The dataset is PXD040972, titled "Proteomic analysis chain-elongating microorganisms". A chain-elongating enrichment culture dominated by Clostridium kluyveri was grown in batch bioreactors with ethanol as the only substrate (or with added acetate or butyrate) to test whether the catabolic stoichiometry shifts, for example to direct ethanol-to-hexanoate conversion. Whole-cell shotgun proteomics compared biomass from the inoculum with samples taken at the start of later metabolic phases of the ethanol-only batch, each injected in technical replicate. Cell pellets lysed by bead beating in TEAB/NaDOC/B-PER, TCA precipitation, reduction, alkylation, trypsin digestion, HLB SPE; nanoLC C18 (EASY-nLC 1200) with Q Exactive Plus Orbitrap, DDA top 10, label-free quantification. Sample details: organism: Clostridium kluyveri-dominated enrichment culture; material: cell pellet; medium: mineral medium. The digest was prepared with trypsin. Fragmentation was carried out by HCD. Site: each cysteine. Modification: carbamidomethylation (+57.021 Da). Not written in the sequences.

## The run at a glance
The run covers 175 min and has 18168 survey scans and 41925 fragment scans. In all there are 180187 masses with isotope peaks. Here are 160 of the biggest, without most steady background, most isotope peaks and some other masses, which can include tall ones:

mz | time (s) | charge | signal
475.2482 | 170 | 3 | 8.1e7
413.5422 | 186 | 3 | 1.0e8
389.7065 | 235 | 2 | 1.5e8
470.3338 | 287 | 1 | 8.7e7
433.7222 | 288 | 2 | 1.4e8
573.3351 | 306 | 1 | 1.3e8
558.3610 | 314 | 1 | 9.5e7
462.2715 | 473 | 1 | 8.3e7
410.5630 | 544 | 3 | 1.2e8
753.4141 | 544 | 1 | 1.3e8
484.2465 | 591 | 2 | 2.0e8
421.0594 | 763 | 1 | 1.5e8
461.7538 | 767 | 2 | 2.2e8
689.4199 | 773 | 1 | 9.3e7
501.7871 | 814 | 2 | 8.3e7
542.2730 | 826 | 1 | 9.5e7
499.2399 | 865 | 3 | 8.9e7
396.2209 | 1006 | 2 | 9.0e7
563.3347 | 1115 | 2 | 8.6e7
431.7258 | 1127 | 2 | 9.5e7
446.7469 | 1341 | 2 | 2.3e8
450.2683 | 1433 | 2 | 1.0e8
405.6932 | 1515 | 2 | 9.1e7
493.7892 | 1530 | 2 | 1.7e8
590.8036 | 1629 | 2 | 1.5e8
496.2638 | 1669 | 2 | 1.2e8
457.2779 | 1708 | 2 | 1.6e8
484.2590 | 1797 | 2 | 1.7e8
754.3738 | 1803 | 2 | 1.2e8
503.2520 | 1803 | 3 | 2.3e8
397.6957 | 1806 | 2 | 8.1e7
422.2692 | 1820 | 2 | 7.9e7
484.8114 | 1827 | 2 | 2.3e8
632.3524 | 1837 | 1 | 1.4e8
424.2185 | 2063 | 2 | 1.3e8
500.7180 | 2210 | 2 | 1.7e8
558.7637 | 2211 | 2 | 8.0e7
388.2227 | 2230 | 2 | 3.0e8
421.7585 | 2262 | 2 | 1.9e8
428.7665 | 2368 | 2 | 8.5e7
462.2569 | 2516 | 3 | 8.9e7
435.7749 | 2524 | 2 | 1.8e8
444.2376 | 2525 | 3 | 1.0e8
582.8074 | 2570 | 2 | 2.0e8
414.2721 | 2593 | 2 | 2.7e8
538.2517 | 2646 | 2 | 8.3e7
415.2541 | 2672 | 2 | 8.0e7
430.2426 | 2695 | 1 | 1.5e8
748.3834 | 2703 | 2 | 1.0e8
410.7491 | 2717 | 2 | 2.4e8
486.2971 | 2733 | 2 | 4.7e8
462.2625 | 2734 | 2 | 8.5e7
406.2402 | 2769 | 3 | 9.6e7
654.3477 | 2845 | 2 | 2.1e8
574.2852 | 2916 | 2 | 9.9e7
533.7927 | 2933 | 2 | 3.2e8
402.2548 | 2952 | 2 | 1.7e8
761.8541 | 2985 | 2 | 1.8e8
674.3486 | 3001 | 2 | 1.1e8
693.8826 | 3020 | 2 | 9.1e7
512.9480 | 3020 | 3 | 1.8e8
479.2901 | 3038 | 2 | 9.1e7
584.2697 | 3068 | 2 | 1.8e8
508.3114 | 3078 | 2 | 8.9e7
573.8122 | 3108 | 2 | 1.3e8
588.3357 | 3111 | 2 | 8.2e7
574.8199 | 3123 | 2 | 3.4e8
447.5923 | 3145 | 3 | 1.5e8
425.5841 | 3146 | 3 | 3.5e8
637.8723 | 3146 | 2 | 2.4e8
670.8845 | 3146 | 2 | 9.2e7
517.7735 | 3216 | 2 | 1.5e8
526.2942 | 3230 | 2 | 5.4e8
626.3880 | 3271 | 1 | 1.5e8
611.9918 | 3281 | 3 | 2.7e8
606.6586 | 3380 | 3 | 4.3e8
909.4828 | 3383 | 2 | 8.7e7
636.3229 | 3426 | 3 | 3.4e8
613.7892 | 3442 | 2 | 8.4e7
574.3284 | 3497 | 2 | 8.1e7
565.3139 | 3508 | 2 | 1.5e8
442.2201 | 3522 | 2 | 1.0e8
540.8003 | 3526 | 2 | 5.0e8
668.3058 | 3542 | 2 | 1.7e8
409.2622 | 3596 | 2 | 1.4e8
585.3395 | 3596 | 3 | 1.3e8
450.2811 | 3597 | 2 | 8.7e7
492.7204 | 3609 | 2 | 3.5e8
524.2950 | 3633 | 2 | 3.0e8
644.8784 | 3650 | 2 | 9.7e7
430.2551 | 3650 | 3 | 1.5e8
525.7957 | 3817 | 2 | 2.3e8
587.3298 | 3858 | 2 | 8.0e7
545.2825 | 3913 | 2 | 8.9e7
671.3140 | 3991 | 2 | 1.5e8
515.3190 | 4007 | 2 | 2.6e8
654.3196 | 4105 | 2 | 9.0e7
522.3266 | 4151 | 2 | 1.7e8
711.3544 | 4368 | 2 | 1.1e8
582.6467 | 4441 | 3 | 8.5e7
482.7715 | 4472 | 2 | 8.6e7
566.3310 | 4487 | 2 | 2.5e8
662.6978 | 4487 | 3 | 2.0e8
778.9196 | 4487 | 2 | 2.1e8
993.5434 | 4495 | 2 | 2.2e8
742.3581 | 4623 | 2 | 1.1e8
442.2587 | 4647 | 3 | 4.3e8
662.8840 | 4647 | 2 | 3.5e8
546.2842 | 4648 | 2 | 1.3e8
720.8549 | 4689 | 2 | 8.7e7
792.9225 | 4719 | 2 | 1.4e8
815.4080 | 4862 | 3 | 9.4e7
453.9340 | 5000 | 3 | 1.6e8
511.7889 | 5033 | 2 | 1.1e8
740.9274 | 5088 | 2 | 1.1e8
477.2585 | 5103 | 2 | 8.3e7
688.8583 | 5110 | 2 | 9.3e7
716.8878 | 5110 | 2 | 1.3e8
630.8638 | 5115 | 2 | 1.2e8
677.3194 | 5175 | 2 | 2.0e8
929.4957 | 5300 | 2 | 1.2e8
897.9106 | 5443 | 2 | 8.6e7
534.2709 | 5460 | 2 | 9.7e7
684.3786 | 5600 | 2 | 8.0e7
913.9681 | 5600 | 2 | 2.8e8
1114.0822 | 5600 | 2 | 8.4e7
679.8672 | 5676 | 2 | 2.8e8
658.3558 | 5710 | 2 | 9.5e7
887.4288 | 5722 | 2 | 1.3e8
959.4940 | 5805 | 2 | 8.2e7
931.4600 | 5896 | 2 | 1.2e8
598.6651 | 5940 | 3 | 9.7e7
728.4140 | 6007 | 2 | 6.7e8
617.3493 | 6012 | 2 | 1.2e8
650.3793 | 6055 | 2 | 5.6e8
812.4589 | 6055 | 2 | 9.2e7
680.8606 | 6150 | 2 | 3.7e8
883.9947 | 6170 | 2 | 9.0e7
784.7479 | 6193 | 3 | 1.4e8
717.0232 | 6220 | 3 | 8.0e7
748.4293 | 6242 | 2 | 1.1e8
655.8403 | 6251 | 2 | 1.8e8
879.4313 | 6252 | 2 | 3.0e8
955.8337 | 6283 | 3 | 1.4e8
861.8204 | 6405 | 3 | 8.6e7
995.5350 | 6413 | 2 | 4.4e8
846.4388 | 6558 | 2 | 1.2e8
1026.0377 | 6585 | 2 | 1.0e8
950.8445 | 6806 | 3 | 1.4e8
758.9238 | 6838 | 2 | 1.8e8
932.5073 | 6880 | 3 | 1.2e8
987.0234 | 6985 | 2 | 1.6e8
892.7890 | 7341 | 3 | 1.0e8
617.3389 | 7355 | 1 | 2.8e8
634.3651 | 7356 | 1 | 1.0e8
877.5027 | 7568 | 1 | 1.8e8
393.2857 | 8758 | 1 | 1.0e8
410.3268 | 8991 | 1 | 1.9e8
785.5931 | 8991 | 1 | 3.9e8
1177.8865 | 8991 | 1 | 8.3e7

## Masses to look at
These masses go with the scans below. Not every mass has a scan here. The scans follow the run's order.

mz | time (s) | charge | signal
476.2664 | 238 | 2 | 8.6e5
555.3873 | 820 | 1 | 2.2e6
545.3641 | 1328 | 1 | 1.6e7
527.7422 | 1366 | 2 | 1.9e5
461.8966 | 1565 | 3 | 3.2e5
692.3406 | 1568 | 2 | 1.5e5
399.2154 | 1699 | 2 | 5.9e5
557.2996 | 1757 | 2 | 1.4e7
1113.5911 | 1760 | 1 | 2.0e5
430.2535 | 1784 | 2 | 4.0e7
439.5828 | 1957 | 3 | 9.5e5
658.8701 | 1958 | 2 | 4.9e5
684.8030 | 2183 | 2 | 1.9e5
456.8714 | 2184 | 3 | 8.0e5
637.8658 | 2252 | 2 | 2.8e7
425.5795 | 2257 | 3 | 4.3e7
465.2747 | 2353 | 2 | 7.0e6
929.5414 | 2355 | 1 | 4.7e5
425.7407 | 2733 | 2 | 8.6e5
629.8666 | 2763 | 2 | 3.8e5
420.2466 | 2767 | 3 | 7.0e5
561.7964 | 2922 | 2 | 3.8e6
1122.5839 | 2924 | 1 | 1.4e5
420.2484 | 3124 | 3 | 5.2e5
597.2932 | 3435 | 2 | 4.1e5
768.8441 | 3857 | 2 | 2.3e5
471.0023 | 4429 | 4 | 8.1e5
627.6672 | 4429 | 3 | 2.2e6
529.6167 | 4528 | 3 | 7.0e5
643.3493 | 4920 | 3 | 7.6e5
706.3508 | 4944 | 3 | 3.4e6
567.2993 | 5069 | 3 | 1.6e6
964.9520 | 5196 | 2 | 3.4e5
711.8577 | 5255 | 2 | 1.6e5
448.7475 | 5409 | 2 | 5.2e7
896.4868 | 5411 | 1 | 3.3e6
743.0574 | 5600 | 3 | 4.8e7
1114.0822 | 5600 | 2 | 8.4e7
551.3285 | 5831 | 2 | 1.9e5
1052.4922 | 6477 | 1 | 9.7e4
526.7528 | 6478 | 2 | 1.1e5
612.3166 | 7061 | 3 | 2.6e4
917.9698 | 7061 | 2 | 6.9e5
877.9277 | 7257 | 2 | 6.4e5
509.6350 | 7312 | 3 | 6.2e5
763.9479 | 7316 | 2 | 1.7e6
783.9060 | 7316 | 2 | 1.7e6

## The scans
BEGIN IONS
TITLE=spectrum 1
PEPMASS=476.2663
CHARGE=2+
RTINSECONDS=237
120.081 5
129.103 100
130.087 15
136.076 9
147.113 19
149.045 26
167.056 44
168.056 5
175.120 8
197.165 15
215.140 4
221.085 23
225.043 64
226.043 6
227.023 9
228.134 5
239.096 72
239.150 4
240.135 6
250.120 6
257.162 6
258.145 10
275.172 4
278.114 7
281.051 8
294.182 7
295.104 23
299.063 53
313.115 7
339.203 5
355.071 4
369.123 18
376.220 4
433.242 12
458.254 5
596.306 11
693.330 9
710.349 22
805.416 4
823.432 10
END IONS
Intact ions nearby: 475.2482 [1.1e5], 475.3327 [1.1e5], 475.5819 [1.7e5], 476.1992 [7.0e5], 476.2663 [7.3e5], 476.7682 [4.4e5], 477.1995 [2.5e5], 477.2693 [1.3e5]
Top candidate: KINYGTQK
Match confidence: 0.99
Assignments:
- y1-H2O, 129.103
- y1-NH3, 130.087
- imm. Y, 136.076
- y1, 147.113
- y2-H2O, 257.162
- y2-NH3, 258.145
- y2, 275.172
- b3-NH3, 339.203
- y3, 376.220
- y4, 433.242
- y5, 596.306
- y6, 710.349
- b7, 805.416
- y7, 823.432

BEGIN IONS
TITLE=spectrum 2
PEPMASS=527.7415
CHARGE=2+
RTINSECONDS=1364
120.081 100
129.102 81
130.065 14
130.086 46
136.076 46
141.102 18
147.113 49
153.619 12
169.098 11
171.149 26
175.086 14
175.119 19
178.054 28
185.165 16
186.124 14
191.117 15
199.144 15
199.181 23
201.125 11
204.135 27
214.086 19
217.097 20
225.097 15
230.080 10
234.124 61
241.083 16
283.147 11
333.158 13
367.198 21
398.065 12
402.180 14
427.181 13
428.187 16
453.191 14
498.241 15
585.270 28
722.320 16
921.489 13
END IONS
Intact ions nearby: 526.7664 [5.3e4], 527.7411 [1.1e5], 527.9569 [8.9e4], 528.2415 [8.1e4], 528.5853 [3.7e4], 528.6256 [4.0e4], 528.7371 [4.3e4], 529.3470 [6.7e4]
Top candidate: NFAHSMYGK
Match confidence: 0.99
Assignments:
- imm. F, 120.081
- y1-H2O, 129.102
- y1-NH3, 130.086
- imm. Y, 136.076
- y1, 147.113
- y2-H2O, 186.124
- y2, 204.135
- internal-HS, 225.097
- a2, 234.124
- b3, 333.158
- y3, 367.198
- b4-NH3, 453.191
- y4, 498.241
- y5, 585.270
- y6, 722.320

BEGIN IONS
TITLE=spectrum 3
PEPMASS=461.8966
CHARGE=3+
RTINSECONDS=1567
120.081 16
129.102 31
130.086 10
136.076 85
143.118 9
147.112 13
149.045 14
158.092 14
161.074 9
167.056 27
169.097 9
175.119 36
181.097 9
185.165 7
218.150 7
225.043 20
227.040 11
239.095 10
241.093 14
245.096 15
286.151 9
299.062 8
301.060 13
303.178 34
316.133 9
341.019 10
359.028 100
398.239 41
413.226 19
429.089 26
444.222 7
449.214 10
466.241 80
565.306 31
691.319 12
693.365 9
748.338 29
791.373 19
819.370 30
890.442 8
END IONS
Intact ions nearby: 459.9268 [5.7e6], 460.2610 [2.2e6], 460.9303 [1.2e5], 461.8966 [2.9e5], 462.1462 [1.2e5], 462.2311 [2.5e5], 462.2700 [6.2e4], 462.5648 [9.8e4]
Top candidate: RAQGYDGAVYGAR
Match confidence: 0.99
Assignments:
- imm. Y, 136.076
- y1-NH3, 158.092
- y1, 175.119
- y3-NH3, 286.151
- y3, 303.178
- b4, 413.226
- y4-NH3, 449.214
- y4, 466.241
- y5, 565.306
- b6, 691.319
- y7, 693.365
- b7, 748.338
- y8-NH3, 791.373
- b8, 819.370

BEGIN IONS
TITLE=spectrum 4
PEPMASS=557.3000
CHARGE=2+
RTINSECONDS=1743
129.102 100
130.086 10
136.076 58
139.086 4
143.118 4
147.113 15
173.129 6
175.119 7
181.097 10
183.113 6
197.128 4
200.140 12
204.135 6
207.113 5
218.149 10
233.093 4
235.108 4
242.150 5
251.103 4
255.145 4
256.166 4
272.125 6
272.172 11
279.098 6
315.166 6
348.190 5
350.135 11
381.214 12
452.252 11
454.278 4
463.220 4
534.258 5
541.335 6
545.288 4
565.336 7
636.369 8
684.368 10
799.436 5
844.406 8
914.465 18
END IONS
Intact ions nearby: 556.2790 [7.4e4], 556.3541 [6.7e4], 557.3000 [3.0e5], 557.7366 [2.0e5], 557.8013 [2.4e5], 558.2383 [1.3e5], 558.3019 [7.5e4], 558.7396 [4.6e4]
Top candidate: AKDYALAYAK
Match confidence: 0.99
Assignments:
- y1-H2O, 129.102
- y1-NH3, 130.086
- imm. Y, 136.076
- y1, 147.113
- b2-NH3, 183.113
- b2, 200.140
- internal-YA-CO, 207.113
- y2, 218.149
- internal-YA, 235.108
- internal-DY-CO, 251.103
- internal-ALA, 256.166
- internal-DY, 279.098
- b3, 315.166
- internal-YAL, 348.190
- internal-DYA, 350.135
- y3, 381.214
- y4, 452.252
- internal-DYAL, 463.220
- y5, 565.336
- y6, 636.369
- y7, 799.436
- y8, 914.465

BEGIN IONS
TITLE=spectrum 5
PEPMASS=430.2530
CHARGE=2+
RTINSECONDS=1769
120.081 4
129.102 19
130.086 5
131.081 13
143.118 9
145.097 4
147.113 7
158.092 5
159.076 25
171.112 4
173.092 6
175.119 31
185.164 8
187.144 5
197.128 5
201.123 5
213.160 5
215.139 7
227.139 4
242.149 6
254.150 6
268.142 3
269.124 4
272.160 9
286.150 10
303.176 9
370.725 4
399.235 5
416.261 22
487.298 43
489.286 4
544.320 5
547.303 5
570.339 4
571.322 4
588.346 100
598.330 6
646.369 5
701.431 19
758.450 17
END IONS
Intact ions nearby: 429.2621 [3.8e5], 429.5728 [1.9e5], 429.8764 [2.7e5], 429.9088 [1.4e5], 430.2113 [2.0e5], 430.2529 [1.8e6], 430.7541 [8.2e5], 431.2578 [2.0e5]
Top candidate: TGLTALQR
Match confidence: 0.99
Assignments:
- a2, 131.081
- internal-GL-CO, 143.118
- internal-TA-CO, 145.097
- y1-NH3, 158.092
- b2, 159.076
- internal-GL, 171.112
- internal-TA, 173.092
- y1, 175.119
- internal-LT-CO, 187.144
- internal-LT-H2O, 197.128
- internal-LT, 215.139
- internal-LQ, 242.149
- b3-H2O, 254.150
- b3, 272.160
- y2-NH3, 286.150
- y2, 303.176
- y7-H2O++, 370.725
- y3-NH3, 399.235
- y3, 416.261
- y4, 487.298
- y5-H2O, 570.339
- y5-NH3, 571.322
- y5, 588.346
- y6, 701.431
- y7, 758.450

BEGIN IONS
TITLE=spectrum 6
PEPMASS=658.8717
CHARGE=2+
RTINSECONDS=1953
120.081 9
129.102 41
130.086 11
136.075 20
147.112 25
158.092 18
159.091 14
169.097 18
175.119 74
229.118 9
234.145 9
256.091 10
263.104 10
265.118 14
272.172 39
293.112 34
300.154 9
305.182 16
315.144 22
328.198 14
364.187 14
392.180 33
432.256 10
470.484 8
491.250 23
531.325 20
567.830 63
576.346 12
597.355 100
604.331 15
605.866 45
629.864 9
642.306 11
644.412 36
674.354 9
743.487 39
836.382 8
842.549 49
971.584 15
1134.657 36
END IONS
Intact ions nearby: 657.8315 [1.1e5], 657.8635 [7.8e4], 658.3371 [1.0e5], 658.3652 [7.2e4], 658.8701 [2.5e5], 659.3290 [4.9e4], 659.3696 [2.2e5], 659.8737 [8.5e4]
Top candidate: [+42.0106]-M[+15.9949]REVVIVSAVR
Match confidence: 0.99
Assignments:
- y1-NH3, 158.092
- y1, 175.119
- y3-NH3, 328.198
- y4, 432.256
- y5, 531.325
- y6, 644.412
- y7, 743.487
- y8, 842.549
- y9, 971.584

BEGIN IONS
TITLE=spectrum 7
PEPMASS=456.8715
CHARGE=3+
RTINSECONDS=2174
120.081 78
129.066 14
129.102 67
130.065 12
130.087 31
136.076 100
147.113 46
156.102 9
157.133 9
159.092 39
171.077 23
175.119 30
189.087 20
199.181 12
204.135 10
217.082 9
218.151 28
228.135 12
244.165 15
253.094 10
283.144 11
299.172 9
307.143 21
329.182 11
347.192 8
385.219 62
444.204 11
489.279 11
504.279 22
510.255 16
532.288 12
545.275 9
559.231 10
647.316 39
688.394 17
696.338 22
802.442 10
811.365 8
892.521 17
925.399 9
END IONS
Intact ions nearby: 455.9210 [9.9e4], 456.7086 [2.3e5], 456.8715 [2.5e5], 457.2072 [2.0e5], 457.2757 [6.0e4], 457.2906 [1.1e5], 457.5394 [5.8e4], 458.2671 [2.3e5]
Top candidate: RLDFDYDHCK
Match confidence: 0.99
Assignments:
- imm. F, 120.081
- y1-H2O, 129.102
- y1-NH3, 130.087
- imm. Y, 136.076
- y1, 147.113
- internal-DH, 253.094
- y2, 307.143
- b3, 385.219
- y3, 444.204
- b4, 532.288
- y4, 559.231
- b5, 647.316
- b7, 925.399
Probably mixed in: TDWYEAK [z=2] - b2 217.082, y2 218.151, y3 347.192, y4 510.255, y5 696.338, y6 811.365

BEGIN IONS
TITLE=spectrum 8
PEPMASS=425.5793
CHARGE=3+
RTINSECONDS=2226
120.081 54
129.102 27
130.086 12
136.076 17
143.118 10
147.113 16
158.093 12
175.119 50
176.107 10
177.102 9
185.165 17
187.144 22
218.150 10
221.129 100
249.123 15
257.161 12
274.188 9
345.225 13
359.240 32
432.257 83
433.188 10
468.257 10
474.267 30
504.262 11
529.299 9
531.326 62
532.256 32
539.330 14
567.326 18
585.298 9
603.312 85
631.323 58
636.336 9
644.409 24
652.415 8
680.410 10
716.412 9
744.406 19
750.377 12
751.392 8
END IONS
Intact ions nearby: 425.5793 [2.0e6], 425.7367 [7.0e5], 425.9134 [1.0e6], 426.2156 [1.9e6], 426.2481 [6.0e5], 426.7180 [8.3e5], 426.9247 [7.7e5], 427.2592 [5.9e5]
Relative to scan 6, this peptide measures about 42.01 Da lighter. The peaks in common include that scan's y1, y4, y5 and y6.
Top candidate: M[+15.9949]REVVIVSAVR
Match confidence: 0.99
Assignments:
- y1-NH3, 158.093
- y1, 175.119
- y2-NH3, 257.161
- y2, 274.188
- y3, 345.225
- y4, 432.257
- b3, 433.188
- b4-CH4SO, 468.257
- a4, 504.262
- y5, 531.326
- b4, 532.256
- b5-CH4SO, 567.326
- b5, 631.323
- y6, 644.409
- b6-CH4SO, 680.410
- a6, 716.412
- b6, 744.406

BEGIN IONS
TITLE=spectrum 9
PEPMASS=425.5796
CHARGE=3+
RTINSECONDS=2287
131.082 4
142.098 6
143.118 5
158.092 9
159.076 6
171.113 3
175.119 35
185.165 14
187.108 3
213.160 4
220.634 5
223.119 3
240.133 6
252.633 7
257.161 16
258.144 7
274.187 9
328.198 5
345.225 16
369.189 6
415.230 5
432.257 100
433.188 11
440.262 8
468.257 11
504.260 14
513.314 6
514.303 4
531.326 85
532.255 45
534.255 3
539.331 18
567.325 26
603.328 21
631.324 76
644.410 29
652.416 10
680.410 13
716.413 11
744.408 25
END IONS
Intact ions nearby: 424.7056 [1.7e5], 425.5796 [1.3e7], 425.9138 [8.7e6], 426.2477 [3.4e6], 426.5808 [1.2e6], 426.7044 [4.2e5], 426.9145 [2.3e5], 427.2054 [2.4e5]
Same precursor as scan 8. Shared peaks include scan 8's b5, b6, y1, y2, y3, y4, y5 and y6.
Top candidate: M[+15.9949]REVVIVSAVR
Match confidence: 0.99
Assignments:
- internal-SA-CO, 131.082
- internal-AV-CO, 143.118
- y1-NH3, 158.092
- internal-SA, 159.076
- internal-AV, 171.113
- y1, 175.119
- internal-VI-CO, 185.165
- internal-VS, 187.108
- internal-VI, 213.160
- internal-VSA-H2O, 240.133
- y2-NH3, 257.161
- internal-VSA, 258.144
- y2, 274.187
- y3-NH3, 328.198
- y3, 345.225
- b3-CH4SO, 369.189
- y4-NH3, 415.230
- y4, 432.257
- b3, 433.188
- b4-CH4SO, 468.257
- a4, 504.260
- y5-H2O, 513.314
- y5-NH3, 514.303
- y5, 531.326
- b4, 532.255
- b5-CH4SO, 567.325
- a5, 603.328
- b5, 631.324
- y6, 644.410
- b6-CH4SO, 680.410
- a6, 716.413
- b6, 744.408

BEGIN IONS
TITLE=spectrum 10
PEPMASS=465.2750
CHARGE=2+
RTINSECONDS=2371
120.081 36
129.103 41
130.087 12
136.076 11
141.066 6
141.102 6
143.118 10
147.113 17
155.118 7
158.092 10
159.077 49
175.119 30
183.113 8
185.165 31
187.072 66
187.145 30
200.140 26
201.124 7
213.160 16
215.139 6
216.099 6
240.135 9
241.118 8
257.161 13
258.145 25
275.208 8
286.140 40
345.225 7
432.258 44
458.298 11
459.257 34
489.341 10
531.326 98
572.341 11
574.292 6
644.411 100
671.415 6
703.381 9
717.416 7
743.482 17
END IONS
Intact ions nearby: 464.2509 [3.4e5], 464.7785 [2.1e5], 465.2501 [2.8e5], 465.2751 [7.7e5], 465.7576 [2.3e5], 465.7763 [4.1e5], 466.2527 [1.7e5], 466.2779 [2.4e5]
Top candidate: DAVIVSAVR
Match confidence: 0.99
Assignments:
- y1-NH3, 158.092
- a2, 159.077
- y1, 175.119
- internal-VI-CO, 185.165
- b2, 187.072
- internal-VI, 213.160
- y2-NH3, 257.161
- a3, 258.145
- b3, 286.140
- y3, 345.225
- y4, 432.258
- y5, 531.326
- y6, 644.411
- y7, 743.482

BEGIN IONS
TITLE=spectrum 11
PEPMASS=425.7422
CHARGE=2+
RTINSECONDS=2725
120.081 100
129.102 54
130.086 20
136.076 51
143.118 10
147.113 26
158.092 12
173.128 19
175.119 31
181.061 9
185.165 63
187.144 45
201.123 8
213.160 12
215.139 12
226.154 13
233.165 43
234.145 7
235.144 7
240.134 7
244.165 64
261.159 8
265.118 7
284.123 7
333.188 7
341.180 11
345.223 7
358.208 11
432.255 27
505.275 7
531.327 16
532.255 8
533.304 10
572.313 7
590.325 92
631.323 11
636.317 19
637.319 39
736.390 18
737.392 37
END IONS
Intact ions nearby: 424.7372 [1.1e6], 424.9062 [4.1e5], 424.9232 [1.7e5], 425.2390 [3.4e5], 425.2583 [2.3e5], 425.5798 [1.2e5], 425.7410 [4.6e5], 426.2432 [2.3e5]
Top candidate: LFGSIGTR
Match confidence: 0.85
Assignments:
- imm. F, 120.081
- y1-NH3, 158.092
- y1, 175.119
- a2, 233.165
- b2, 261.159
- y3, 333.188
- y5, 533.304
- y6-H2O, 572.313
- y6, 590.325
- y7, 737.392

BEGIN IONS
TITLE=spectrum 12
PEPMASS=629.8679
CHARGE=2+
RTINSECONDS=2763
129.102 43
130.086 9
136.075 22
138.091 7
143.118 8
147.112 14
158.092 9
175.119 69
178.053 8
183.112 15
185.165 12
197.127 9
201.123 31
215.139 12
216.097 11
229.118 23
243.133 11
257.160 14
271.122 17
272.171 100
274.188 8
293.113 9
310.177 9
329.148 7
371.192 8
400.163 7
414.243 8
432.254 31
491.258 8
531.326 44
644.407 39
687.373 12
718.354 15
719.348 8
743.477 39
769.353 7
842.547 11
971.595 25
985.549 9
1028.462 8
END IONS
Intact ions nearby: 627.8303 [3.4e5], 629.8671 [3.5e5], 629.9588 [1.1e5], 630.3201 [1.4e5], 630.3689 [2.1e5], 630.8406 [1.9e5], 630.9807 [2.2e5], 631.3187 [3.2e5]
Against scan 8, this peptide measures about 15.99 Da lighter. Shared peaks include scan 8's y1, y2, y4, y5 and y6.
Top candidate: MREVVIVSAVR
Match confidence: 0.99
Assignments:
- y1-NH3, 158.092
- y1, 175.119
- internal-EV-CO, 201.123
- internal-EV, 229.118
- y2-NH3, 257.160
- b2-NH3, 271.122
- y2, 274.188
- b3-NH3, 400.163
- b7++, 414.243
- y4, 432.254
- y5, 531.326
- y6, 644.407
- y7, 743.477
- y8, 842.547
- y9, 971.595
- b9, 985.549

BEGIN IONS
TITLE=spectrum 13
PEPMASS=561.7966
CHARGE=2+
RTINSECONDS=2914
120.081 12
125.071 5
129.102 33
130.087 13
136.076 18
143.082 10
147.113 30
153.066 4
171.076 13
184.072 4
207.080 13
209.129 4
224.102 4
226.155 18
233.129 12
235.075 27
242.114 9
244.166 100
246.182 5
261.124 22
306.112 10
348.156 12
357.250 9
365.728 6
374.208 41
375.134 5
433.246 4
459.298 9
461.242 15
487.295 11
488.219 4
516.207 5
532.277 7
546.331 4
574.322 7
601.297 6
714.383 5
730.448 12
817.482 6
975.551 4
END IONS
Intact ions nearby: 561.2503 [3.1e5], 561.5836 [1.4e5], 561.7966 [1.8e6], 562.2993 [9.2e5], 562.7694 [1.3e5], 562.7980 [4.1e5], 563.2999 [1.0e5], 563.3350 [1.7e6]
Top candidate: M[+15.9949]SASPYLIPK
Match confidence: 0.99
Assignments:
- y1-H2O, 129.102
- y1-NH3, 130.087
- imm. Y, 136.076
- y1, 147.113
- b2-CH4SO, 171.076
- a2, 207.080
- y2-H2O, 226.155
- internal-PY-CO, 233.129
- b2, 235.075
- b3-CH4SO, 242.114
- y2, 244.166
- internal-PY, 261.124
- b3, 306.112
- internal-SPY, 348.156
- y3, 357.250
- y6++, 365.728
- internal-PYL, 374.208
- b4-H2O, 375.134
- internal-SPYL, 461.242
- internal-PYLI, 487.295
- y6, 730.448
- y7, 817.482
- y9, 975.551

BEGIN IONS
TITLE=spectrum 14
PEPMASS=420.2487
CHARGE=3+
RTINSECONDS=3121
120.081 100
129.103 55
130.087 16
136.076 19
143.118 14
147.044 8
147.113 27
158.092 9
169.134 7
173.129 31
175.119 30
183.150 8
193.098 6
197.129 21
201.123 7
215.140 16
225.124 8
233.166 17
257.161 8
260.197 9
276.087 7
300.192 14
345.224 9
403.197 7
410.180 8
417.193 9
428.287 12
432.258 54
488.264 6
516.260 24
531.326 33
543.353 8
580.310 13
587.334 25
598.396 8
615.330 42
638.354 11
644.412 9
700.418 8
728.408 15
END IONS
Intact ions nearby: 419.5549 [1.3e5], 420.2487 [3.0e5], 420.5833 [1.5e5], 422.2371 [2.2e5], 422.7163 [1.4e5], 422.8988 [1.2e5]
The same neutral mass as scan 12, at another charge, but 6 min later. Recurring here: scan 12's y1, y4, y5 and y6.
Top candidate: MREVVIVSAVR
Match confidence: 0.99
Assignments:
- y1-NH3, 158.092
- y1, 175.119
- y2-NH3, 257.161
- internal-IVS, 300.192
- y3, 345.224
- b3, 417.193
- y4, 432.258
- a4, 488.264
- b4, 516.260
- y5, 531.326
- a5, 587.334
- b5, 615.330
- y6, 644.412
- a6, 700.418
- b6, 728.408

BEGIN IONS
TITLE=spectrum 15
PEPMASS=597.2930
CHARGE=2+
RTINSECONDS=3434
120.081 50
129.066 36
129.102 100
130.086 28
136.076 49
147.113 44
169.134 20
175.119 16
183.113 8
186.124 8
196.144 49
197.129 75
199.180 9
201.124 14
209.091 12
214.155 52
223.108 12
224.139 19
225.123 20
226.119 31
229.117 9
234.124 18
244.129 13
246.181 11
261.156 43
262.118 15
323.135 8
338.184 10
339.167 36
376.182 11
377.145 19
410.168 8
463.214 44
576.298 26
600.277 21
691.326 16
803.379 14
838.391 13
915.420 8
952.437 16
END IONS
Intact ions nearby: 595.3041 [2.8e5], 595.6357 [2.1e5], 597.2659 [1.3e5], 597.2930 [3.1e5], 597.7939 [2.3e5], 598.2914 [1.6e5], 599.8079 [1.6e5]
Top candidate: QINFDISDNK
Match confidence: 0.99
Assignments:
- imm. F, 120.081
- y1-H2O, 129.102
- y1-NH3, 130.086
- y1, 147.113
- internal-IS-H2O, 183.113
- internal-IS, 201.124
- a2, 214.155
- b2-H2O, 224.139
- b2-NH3, 225.123
- internal-DI, 229.117
- internal-NF-CO, 234.124
- y2-NH3, 244.129
- y2, 261.156
- internal-NF, 262.118
- b3-H2O, 338.184
- b3-NH3, 339.167
- y3, 376.182
- internal-NFD, 377.145
- y4, 463.214
- y5, 576.298
- b5-H2O, 600.277
- y6, 691.326
- y7, 838.391
- b8-H2O, 915.420
- y8, 952.437

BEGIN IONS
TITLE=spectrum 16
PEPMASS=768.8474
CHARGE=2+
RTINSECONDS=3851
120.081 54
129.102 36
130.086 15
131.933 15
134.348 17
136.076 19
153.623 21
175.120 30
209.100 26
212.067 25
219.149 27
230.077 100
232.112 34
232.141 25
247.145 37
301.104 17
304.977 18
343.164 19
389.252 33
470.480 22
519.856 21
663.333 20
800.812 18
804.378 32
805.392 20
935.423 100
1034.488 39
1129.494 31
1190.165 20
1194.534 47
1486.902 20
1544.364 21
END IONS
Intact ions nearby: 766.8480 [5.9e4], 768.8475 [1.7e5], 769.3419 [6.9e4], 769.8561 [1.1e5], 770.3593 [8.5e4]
Top candidate: DNICVMGNEDTIR
Match confidence: 0.90
Assignments:
- y1, 175.120
- b2-H2O, 212.067
- b2, 230.077
- b3, 343.164
- y3, 389.252
- y7, 804.378
- y8, 935.423
- y9, 1034.488
- y10, 1194.534

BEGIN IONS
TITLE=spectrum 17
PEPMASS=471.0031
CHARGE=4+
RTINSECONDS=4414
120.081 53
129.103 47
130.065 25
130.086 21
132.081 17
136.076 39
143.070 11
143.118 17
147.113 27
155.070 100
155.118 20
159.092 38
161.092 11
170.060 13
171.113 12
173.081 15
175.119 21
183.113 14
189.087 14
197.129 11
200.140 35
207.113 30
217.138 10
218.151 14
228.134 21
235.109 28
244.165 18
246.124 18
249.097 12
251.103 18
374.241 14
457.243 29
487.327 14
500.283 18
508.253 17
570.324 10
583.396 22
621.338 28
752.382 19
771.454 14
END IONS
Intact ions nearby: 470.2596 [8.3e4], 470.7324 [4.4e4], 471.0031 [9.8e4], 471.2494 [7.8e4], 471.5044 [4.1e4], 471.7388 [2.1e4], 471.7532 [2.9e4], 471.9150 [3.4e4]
Top candidate: KEAGAISWADEHVIGVAK
Match confidence: 0.90
Assignments:
- y1-H2O, 129.103
- y1-NH3, 130.086
- y1, 147.113
- imm. W, 159.092
- y2-H2O, 200.140
- y2, 218.151
- internal-GVA, 228.134
- y5++, 244.165
- y4, 374.241
- b5, 457.243
- y5, 487.327
- b6, 570.324

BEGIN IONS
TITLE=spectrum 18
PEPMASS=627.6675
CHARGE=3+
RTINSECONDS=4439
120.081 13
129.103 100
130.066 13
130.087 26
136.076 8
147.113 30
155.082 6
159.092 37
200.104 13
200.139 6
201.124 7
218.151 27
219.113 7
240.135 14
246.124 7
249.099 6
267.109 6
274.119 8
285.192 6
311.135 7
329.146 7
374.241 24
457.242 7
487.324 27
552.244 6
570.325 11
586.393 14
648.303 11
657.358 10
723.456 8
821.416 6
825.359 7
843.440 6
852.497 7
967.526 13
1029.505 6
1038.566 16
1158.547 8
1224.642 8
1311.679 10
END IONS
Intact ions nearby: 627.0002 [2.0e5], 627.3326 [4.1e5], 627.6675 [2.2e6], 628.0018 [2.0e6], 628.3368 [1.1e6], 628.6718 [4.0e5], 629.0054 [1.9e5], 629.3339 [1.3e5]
Same neutral mass as scan 17, in a different charge state and at about the same time. The peaks in common include scan 17's b5, b6, y1, y2, y4 and y5.
Top candidate: KEAGAISWADEHVIGVAK
Match confidence: 0.99
Assignments:
- y1-H2O, 129.103
- y1-NH3, 130.087
- y1, 147.113
- imm. W, 159.092
- internal-AGA, 200.104
- y2-H2O, 200.139
- y2-NH3, 201.124
- y2, 218.151
- b2-H2O, 240.135
- internal-SW-CO, 246.124
- internal-EH-H2O, 249.099
- internal-EH, 267.109
- internal-SW, 274.119
- internal-EAGA, 329.146
- y4, 374.241
- b5, 457.242
- y5, 487.324
- b6, 570.325
- y6, 586.393
- b12++, 648.303
- b7, 657.358
- y7, 723.456
- b8, 843.440
- y8, 852.497
- y9, 967.526
- b10, 1029.505
- y10, 1038.566
- b11, 1158.547
- y11, 1224.642
- y12, 1311.679

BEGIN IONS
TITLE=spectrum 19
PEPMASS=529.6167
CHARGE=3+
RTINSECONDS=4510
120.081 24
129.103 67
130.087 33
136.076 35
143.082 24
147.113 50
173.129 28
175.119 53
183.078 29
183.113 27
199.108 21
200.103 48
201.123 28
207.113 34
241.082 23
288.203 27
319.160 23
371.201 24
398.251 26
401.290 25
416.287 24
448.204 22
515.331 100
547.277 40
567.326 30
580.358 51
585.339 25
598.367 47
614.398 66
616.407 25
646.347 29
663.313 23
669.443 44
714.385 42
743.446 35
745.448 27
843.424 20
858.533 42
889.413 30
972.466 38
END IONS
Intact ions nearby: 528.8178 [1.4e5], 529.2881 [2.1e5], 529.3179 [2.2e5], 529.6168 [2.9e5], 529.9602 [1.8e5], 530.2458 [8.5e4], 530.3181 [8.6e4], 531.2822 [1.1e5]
Top candidate: MGDKNPLAIVVEGDK picked at isotope +1
Match confidence: 0.90
Assignments:
- y1-H2O, 129.103
- y1-NH3, 130.087
- y1, 147.113
- y3, 319.160
- y4, 448.204
- y5, 547.277
- y6, 646.347

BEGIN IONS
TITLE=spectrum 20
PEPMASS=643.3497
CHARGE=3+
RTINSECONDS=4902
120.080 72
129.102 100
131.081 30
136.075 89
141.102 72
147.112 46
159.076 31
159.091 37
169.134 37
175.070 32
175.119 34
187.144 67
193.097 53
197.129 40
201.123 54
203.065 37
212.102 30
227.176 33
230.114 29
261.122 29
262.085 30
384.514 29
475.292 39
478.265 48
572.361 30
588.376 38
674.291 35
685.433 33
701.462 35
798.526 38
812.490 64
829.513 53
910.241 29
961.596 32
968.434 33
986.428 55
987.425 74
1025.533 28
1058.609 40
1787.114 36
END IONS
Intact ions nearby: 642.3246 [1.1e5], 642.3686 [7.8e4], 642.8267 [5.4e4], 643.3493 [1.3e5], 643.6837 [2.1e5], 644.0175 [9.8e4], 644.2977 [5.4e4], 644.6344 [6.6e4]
Top candidate: SDLDKDPNTIQLITQVK
Match confidence: 0.99
Assignments:
- y1-H2O, 129.102
- y1, 147.112
- a2, 175.070
- b2, 203.065
- y4, 475.292
- y5, 588.376
- b6, 674.291
- y6, 701.462
- y7-NH3, 812.490
- y7, 829.513
- b9-H2O, 968.434
- b9, 986.428

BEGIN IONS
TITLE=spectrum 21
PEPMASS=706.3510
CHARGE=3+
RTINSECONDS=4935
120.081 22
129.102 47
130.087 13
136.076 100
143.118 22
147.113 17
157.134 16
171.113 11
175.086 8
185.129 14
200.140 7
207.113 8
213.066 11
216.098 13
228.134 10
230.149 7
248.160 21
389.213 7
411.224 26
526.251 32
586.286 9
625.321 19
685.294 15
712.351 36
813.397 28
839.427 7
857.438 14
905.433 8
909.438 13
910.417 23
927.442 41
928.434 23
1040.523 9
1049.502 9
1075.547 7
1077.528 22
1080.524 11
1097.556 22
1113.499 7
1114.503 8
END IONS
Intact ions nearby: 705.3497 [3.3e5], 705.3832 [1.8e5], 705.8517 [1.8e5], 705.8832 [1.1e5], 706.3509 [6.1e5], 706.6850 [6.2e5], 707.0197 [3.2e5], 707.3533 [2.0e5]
Top candidate: INDKN[+0.9840]LSAYGLNTSVDYTK
Match confidence: 0.90
Other possibilities: IN[+0.9840]DKNLSAYGLNTSVDYTK (confidence 0.05)
Assignments (first sequence):
- y1-H2O, 129.102
- y1-NH3, 130.087
- imm. Y, 136.076
- internal-GL-CO, 143.118
- y1, 147.113
- internal-GL, 171.113
- a2, 200.140
- internal-NT, 216.098
- b2, 228.134
- y2-H2O, 230.149
- y2, 248.160
- y3, 411.224
- y4, 526.251
- b5, 586.286
- y5, 625.321
- y6, 712.351
- y7, 813.397
- b8-H2O, 839.427
- b8, 857.438
- y8-H2O, 909.438
- y8-NH3, 910.417
- y8, 927.442
- y9, 1040.523
- b10, 1077.528
- y10-NH3, 1080.524
- y10, 1097.556

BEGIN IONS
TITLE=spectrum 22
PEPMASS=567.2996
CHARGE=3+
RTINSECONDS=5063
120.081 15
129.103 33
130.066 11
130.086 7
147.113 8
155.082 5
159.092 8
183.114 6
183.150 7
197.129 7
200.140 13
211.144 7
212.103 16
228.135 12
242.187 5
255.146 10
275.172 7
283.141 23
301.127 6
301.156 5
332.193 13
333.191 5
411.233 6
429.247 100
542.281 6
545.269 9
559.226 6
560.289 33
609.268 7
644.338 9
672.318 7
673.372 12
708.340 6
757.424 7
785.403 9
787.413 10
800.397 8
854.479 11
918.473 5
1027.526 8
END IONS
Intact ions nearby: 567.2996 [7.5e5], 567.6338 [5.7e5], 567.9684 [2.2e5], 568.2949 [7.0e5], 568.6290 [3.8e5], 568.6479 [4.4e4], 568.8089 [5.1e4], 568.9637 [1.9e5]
Top candidate: LKNWEELNIMPGGAK
Match confidence: 0.99
Assignments:
- y1-H2O, 129.103
- y1-NH3, 130.086
- y1, 147.113
- internal-PG, 155.082
- imm. W, 159.092
- y2-H2O, 200.140
- internal-PGG, 212.103
- internal-LN, 228.135
- b2, 242.187
- y3, 275.172
- internal-PGGA, 283.141
- y4, 332.193
- y5, 429.247
- y6, 560.289
- y7, 673.372
- y8, 787.413
- b6, 800.397
- b8, 1027.526

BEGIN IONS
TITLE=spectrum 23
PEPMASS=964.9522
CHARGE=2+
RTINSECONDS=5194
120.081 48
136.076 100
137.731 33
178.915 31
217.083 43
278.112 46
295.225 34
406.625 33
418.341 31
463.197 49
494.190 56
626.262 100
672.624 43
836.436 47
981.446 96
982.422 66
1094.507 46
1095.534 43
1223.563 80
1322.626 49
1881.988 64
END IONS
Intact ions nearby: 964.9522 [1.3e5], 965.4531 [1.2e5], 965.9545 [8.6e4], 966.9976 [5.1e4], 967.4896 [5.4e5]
Top candidate: TDYNLVELGGANRYETN
Match confidence: 0.90
Assignments:
- imm. Y, 136.076
- b2, 217.083
- internal-YN, 278.112
- b4, 494.190
- y9, 981.446
- y10, 1094.507
- y11, 1223.563
- y12, 1322.626

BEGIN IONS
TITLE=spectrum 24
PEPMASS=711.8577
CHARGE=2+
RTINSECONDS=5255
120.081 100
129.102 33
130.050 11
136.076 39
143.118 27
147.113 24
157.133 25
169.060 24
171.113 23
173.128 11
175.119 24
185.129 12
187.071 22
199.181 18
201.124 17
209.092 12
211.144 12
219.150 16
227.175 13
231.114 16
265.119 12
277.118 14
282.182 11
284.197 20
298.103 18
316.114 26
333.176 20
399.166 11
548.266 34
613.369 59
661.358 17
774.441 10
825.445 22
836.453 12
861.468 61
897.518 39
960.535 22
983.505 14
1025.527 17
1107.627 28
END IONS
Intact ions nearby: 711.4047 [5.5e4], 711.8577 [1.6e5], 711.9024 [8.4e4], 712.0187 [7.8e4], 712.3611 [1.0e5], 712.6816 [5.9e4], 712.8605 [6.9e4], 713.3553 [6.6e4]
Top candidate: EGEFVSLLSQGEK
Match confidence: 0.99
Assignments:
- imm. F, 120.081
- y1-H2O, 129.102
- y1, 147.113
- b2-H2O, 169.060
- internal-SL-CO, 173.128
- b2, 187.071
- internal-LL-CO, 199.181
- internal-SL, 201.124
- internal-LL, 227.175
- internal-EF, 277.118
- b3-H2O, 298.103
- b3, 316.114
- y3, 333.176
- y5, 548.266
- y7, 774.441
- y8, 861.468
- y9, 960.535

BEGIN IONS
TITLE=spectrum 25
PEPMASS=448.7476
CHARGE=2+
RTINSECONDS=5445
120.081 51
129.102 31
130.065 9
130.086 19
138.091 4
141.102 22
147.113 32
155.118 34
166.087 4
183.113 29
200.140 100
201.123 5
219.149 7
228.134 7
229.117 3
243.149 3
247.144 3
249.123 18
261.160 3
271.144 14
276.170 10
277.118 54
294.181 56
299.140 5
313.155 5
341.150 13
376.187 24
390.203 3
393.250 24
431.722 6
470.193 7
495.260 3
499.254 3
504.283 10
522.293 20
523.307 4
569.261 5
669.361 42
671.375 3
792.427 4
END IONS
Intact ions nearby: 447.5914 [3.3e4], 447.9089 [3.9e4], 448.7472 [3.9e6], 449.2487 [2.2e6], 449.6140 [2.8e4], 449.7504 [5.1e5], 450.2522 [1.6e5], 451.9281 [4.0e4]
Top candidate: NIFEVFK
Match confidence: 0.99
Assignments:
- imm. F, 120.081
- y1-H2O, 129.102
- y1-NH3, 130.086
- y1, 147.113
- a2, 200.140
- internal-EV-CO, 201.123
- internal-VF-CO, 219.149
- b2, 228.134
- internal-EV, 229.117
- internal-VF, 247.144
- internal-FE-CO, 249.123
- internal-IF, 261.160
- y2-H2O, 276.170
- internal-FE, 277.118
- y2, 294.181
- internal-FEV, 376.187
- internal-IFE, 390.203
- y3, 393.250
- y4-H2O, 504.283
- y4, 522.293
- y5, 669.361

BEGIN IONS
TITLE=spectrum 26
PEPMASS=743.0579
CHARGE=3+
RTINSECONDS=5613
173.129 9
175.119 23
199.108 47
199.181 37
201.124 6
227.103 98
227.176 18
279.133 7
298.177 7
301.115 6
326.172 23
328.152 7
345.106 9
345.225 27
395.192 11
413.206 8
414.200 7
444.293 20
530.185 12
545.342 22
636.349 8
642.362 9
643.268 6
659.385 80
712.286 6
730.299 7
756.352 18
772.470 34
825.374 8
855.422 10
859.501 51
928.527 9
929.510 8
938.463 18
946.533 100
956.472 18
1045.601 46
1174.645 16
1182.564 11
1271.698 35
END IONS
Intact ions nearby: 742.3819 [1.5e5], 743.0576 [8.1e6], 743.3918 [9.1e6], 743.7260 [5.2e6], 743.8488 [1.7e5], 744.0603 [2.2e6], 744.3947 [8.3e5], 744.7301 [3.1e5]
Top candidate: IIGQDGGDVTPEVSSINTVGLR
Match confidence: 0.99
Assignments:
- internal-VT-CO, 173.129
- y1, 175.119
- internal-TP, 199.108
- a2, 199.181
- internal-VT, 201.124
- internal-PE, 227.103
- b2, 227.176
- internal-VTP, 298.177
- internal-GQD, 301.115
- internal-PEV, 326.172
- internal-TPE, 328.152
- internal-DGGD, 345.106
- y3, 345.225
- internal-DVTP, 413.206
- internal-IGQD, 414.200
- y4, 444.293
- y5, 545.342
- y12++, 636.349
- y6-NH3, 642.362
- y6, 659.385
- b8, 756.352
- y7, 772.470
- b9, 855.422
- y8, 859.501
- y9-H2O, 928.527
- y9-NH3, 929.510
- b10-H2O, 938.463
- y9, 946.533
- b10, 956.472
- y10, 1045.601
- y11, 1174.645
- b12, 1182.564
- y12, 1271.698

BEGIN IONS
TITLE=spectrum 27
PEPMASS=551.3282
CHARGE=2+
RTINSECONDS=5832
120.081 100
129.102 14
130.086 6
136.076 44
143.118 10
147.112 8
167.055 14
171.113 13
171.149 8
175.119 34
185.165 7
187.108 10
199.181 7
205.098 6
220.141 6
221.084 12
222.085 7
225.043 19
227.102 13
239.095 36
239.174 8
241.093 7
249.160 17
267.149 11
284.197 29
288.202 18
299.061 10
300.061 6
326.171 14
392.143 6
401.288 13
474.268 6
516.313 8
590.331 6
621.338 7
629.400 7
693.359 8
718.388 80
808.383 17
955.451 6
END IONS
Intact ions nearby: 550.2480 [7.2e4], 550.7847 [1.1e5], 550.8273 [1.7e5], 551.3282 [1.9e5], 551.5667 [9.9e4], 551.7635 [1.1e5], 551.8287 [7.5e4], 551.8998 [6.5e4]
Top candidate: LGLVPFGEIR picked at isotope +1
Match confidence: 0.99
Assignments:
- imm. F, 120.081
- a2, 143.118
- b2, 171.113
- y1, 175.119
- internal-FG, 205.098
- b3, 284.197
- y2, 288.202
- y4, 474.268
- y5, 621.338
- y6, 718.388

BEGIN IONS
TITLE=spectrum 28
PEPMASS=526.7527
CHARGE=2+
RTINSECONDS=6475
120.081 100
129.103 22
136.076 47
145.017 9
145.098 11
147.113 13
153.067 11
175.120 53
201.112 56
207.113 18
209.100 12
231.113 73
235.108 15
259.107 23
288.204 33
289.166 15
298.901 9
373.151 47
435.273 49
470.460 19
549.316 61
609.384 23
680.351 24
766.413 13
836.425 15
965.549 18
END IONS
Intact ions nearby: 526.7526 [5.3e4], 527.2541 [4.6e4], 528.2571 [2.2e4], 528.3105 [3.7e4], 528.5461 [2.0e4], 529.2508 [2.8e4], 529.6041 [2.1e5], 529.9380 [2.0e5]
Top candidate: [-17.0265]-QFNMNFIR
Match confidence: 0.99
Assignments:
- imm. F, 120.081
- y1, 175.120
- a2, 231.113
- b2, 259.107
- y2, 288.204
- b3, 373.151
- y3, 435.273
- y4, 549.316
- y5, 680.351

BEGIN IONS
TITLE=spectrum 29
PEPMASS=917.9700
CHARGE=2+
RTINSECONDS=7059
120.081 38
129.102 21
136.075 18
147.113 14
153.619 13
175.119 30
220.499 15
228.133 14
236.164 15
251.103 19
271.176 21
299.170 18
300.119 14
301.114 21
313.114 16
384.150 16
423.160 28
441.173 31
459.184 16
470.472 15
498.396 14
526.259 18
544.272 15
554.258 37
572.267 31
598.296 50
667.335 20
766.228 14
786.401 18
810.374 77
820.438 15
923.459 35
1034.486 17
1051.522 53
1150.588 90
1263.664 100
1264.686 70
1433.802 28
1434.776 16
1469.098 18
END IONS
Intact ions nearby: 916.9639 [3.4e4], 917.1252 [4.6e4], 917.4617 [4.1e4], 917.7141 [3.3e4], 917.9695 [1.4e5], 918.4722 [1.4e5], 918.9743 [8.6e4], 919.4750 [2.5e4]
Top candidate: TGDGAGILVQIPDEFFR
Match confidence: 0.99
Assignments:
- imm. F, 120.081
- y1, 175.119
- internal-VQ, 228.133
- internal-GAGI, 299.170
- internal-GDGA, 301.114
- b4-H2O, 313.114
- b5-H2O, 384.150
- b6-H2O, 441.173
- b6, 459.184
- y8++, 526.259
- a7, 544.272
- b7-H2O, 554.258
- b7, 572.267
- y4, 598.296
- b8-H2O, 667.335
- y6, 810.374
- y7, 923.459
- y8-NH3, 1034.486
- y8, 1051.522
- y9, 1150.588
- y10, 1263.664

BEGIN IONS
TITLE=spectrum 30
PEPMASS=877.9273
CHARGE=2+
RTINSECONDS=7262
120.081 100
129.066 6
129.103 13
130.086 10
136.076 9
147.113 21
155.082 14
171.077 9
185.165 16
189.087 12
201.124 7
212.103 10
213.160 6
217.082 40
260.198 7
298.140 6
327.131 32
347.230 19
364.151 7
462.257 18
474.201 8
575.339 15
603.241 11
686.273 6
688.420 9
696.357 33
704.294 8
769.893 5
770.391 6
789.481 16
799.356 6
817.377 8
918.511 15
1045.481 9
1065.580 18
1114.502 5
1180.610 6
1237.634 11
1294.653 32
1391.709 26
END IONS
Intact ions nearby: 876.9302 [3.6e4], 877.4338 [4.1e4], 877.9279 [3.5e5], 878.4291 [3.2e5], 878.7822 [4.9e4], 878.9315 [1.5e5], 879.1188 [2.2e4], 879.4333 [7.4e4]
Top candidate: TDFPGGDFETIIDSIK
Match confidence: 0.99
Assignments:
- imm. F, 120.081
- y1-H2O, 129.103
- y1-NH3, 130.086
- y1, 147.113
- internal-PG, 155.082
- a2, 189.087
- internal-SI, 201.124
- internal-PGG, 212.103
- b2, 217.082
- y2, 260.198
- internal-PGGD, 327.131
- y3, 347.230
- b3, 364.151
- y4, 462.257
- internal-PGGDF, 474.201
- y5, 575.339
- internal-PGGDFE, 603.241
- y6, 688.420
- y13++, 696.357
- y14++, 769.893
- y14++ isotope, 770.391
- y7, 789.481
- y8, 918.511
- y9, 1065.580
- y10, 1180.610
- y11, 1237.634
- y12, 1294.653
- y13, 1391.709

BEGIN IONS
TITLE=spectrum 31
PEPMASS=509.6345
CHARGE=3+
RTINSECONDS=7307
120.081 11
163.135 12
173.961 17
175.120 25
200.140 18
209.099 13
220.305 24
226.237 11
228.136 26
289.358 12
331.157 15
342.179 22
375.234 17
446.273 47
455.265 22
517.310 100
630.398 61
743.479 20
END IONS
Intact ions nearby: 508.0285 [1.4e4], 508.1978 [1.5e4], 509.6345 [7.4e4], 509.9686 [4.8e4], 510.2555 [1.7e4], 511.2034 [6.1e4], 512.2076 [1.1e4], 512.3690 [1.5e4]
Top candidate: VQNIVTEIIAASIR
Match confidence: 0.99
Assignments:
- y1, 175.120
- a2, 200.140
- b2, 228.136
- b3, 342.179
- y3, 375.234
- y4, 446.273
- b4, 455.265
- y5, 517.310
- y6, 630.398
- y7, 743.479

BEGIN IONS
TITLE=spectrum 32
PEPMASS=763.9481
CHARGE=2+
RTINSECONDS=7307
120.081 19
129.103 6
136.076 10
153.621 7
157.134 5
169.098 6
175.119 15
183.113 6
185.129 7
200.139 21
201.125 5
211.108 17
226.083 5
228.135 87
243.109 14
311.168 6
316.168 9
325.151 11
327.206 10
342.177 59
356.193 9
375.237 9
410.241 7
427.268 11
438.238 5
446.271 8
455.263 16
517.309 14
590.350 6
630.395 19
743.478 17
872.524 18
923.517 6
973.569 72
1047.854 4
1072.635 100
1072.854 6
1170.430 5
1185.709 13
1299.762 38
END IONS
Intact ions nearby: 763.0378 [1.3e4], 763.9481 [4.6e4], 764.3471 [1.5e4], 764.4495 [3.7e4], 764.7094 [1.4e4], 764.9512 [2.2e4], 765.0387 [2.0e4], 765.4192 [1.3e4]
Same neutral mass as scan 31, in a different charge state and at about the same time. Recurring here: that scan's b3, b4, y1, y3, y4, y5, y6 and y7.
Top candidate: VQNIVTEIIAASIR
Match confidence: 0.99
Assignments:
- internal-IA-CO, 157.134
- y1, 175.119
- internal-VT-H2O, 183.113
- internal-IA, 185.129
- a2, 200.139
- internal-VT, 201.125
- b2-NH3, 211.108
- b2, 228.135
- internal-QN, 243.109
- b3-NH3, 325.151
- internal-NIV, 327.206
- b3, 342.177
- internal-QNI, 356.193
- y3, 375.237
- a4, 427.268
- b4-NH3, 438.238
- y4, 446.271
- b4, 455.263
- y5, 517.309
- y6, 630.395
- y7, 743.478
- y8, 872.524
- y9, 973.569
- y10, 1072.635
- y11, 1185.709
- y12, 1299.762

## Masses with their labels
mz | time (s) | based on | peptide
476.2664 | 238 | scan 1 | KINYGTQK
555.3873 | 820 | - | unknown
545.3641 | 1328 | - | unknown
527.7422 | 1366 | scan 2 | NFAHSMYGK
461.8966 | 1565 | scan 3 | RAQGYDGAVYGAR
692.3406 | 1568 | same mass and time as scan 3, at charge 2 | RAQGYDGAVYGAR
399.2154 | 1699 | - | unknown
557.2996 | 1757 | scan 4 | AKDYALAYAK
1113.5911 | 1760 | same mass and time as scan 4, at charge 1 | AKDYALAYAK
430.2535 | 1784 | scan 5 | TGLTALQR
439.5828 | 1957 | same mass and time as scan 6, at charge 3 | [+42.0106]-M[+15.9949]REVVIVSAVR
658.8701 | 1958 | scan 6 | [+42.0106]-M[+15.9949]REVVIVSAVR
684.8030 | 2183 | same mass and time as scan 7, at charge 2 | RLDFDYDHCK
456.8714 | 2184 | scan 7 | RLDFDYDHCK
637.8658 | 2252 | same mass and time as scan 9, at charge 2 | M[+15.9949]REVVIVSAVR
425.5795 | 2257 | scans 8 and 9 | M[+15.9949]REVVIVSAVR
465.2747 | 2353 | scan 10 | DAVIVSAVR
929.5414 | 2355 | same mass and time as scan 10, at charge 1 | DAVIVSAVR
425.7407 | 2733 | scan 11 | LFGSIGTR
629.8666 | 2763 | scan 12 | MREVVIVSAVR
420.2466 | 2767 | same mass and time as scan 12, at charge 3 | MREVVIVSAVR
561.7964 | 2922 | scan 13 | M[+15.9949]SASPYLIPK
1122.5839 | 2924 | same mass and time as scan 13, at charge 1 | M[+15.9949]SASPYLIPK
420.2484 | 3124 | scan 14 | MREVVIVSAVR
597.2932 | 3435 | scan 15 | QINFDISDNK
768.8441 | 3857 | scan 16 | DNICVMGNEDTIR
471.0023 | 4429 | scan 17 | KEAGAISWADEHVIGVAK
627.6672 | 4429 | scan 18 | KEAGAISWADEHVIGVAK
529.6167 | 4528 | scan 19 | MGDKNPLAIVVEGDK picked at isotope +1
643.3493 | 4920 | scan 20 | SDLDKDPNTIQLITQVK
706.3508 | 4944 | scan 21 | INDKN[+0.9840]LSAYGLNTSVDYTK (site uncertain)
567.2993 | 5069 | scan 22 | LKNWEELNIMPGGAK
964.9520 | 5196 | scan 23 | TDYNLVELGGANRYETN
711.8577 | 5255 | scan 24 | EGEFVSLLSQGEK
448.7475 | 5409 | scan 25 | NIFEVFK
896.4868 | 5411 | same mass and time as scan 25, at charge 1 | NIFEVFK
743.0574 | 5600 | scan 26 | IIGQDGGDVTPEVSSINTVGLR
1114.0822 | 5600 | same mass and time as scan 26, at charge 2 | IIGQDGGDVTPEVSSINTVGLR
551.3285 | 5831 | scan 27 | LGLVPFGEIR picked at isotope +1
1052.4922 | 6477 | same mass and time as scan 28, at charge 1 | [-17.0265]-QFNMNFIR
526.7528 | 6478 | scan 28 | [-17.0265]-QFNMNFIR
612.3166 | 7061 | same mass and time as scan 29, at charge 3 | TGDGAGILVQIPDEFFR
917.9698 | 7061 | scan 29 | TGDGAGILVQIPDEFFR
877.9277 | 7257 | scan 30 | TDFPGGDFETIIDSIK
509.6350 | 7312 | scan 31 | VQNIVTEIIAASIR
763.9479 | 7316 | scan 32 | VQNIVTEIIAASIR
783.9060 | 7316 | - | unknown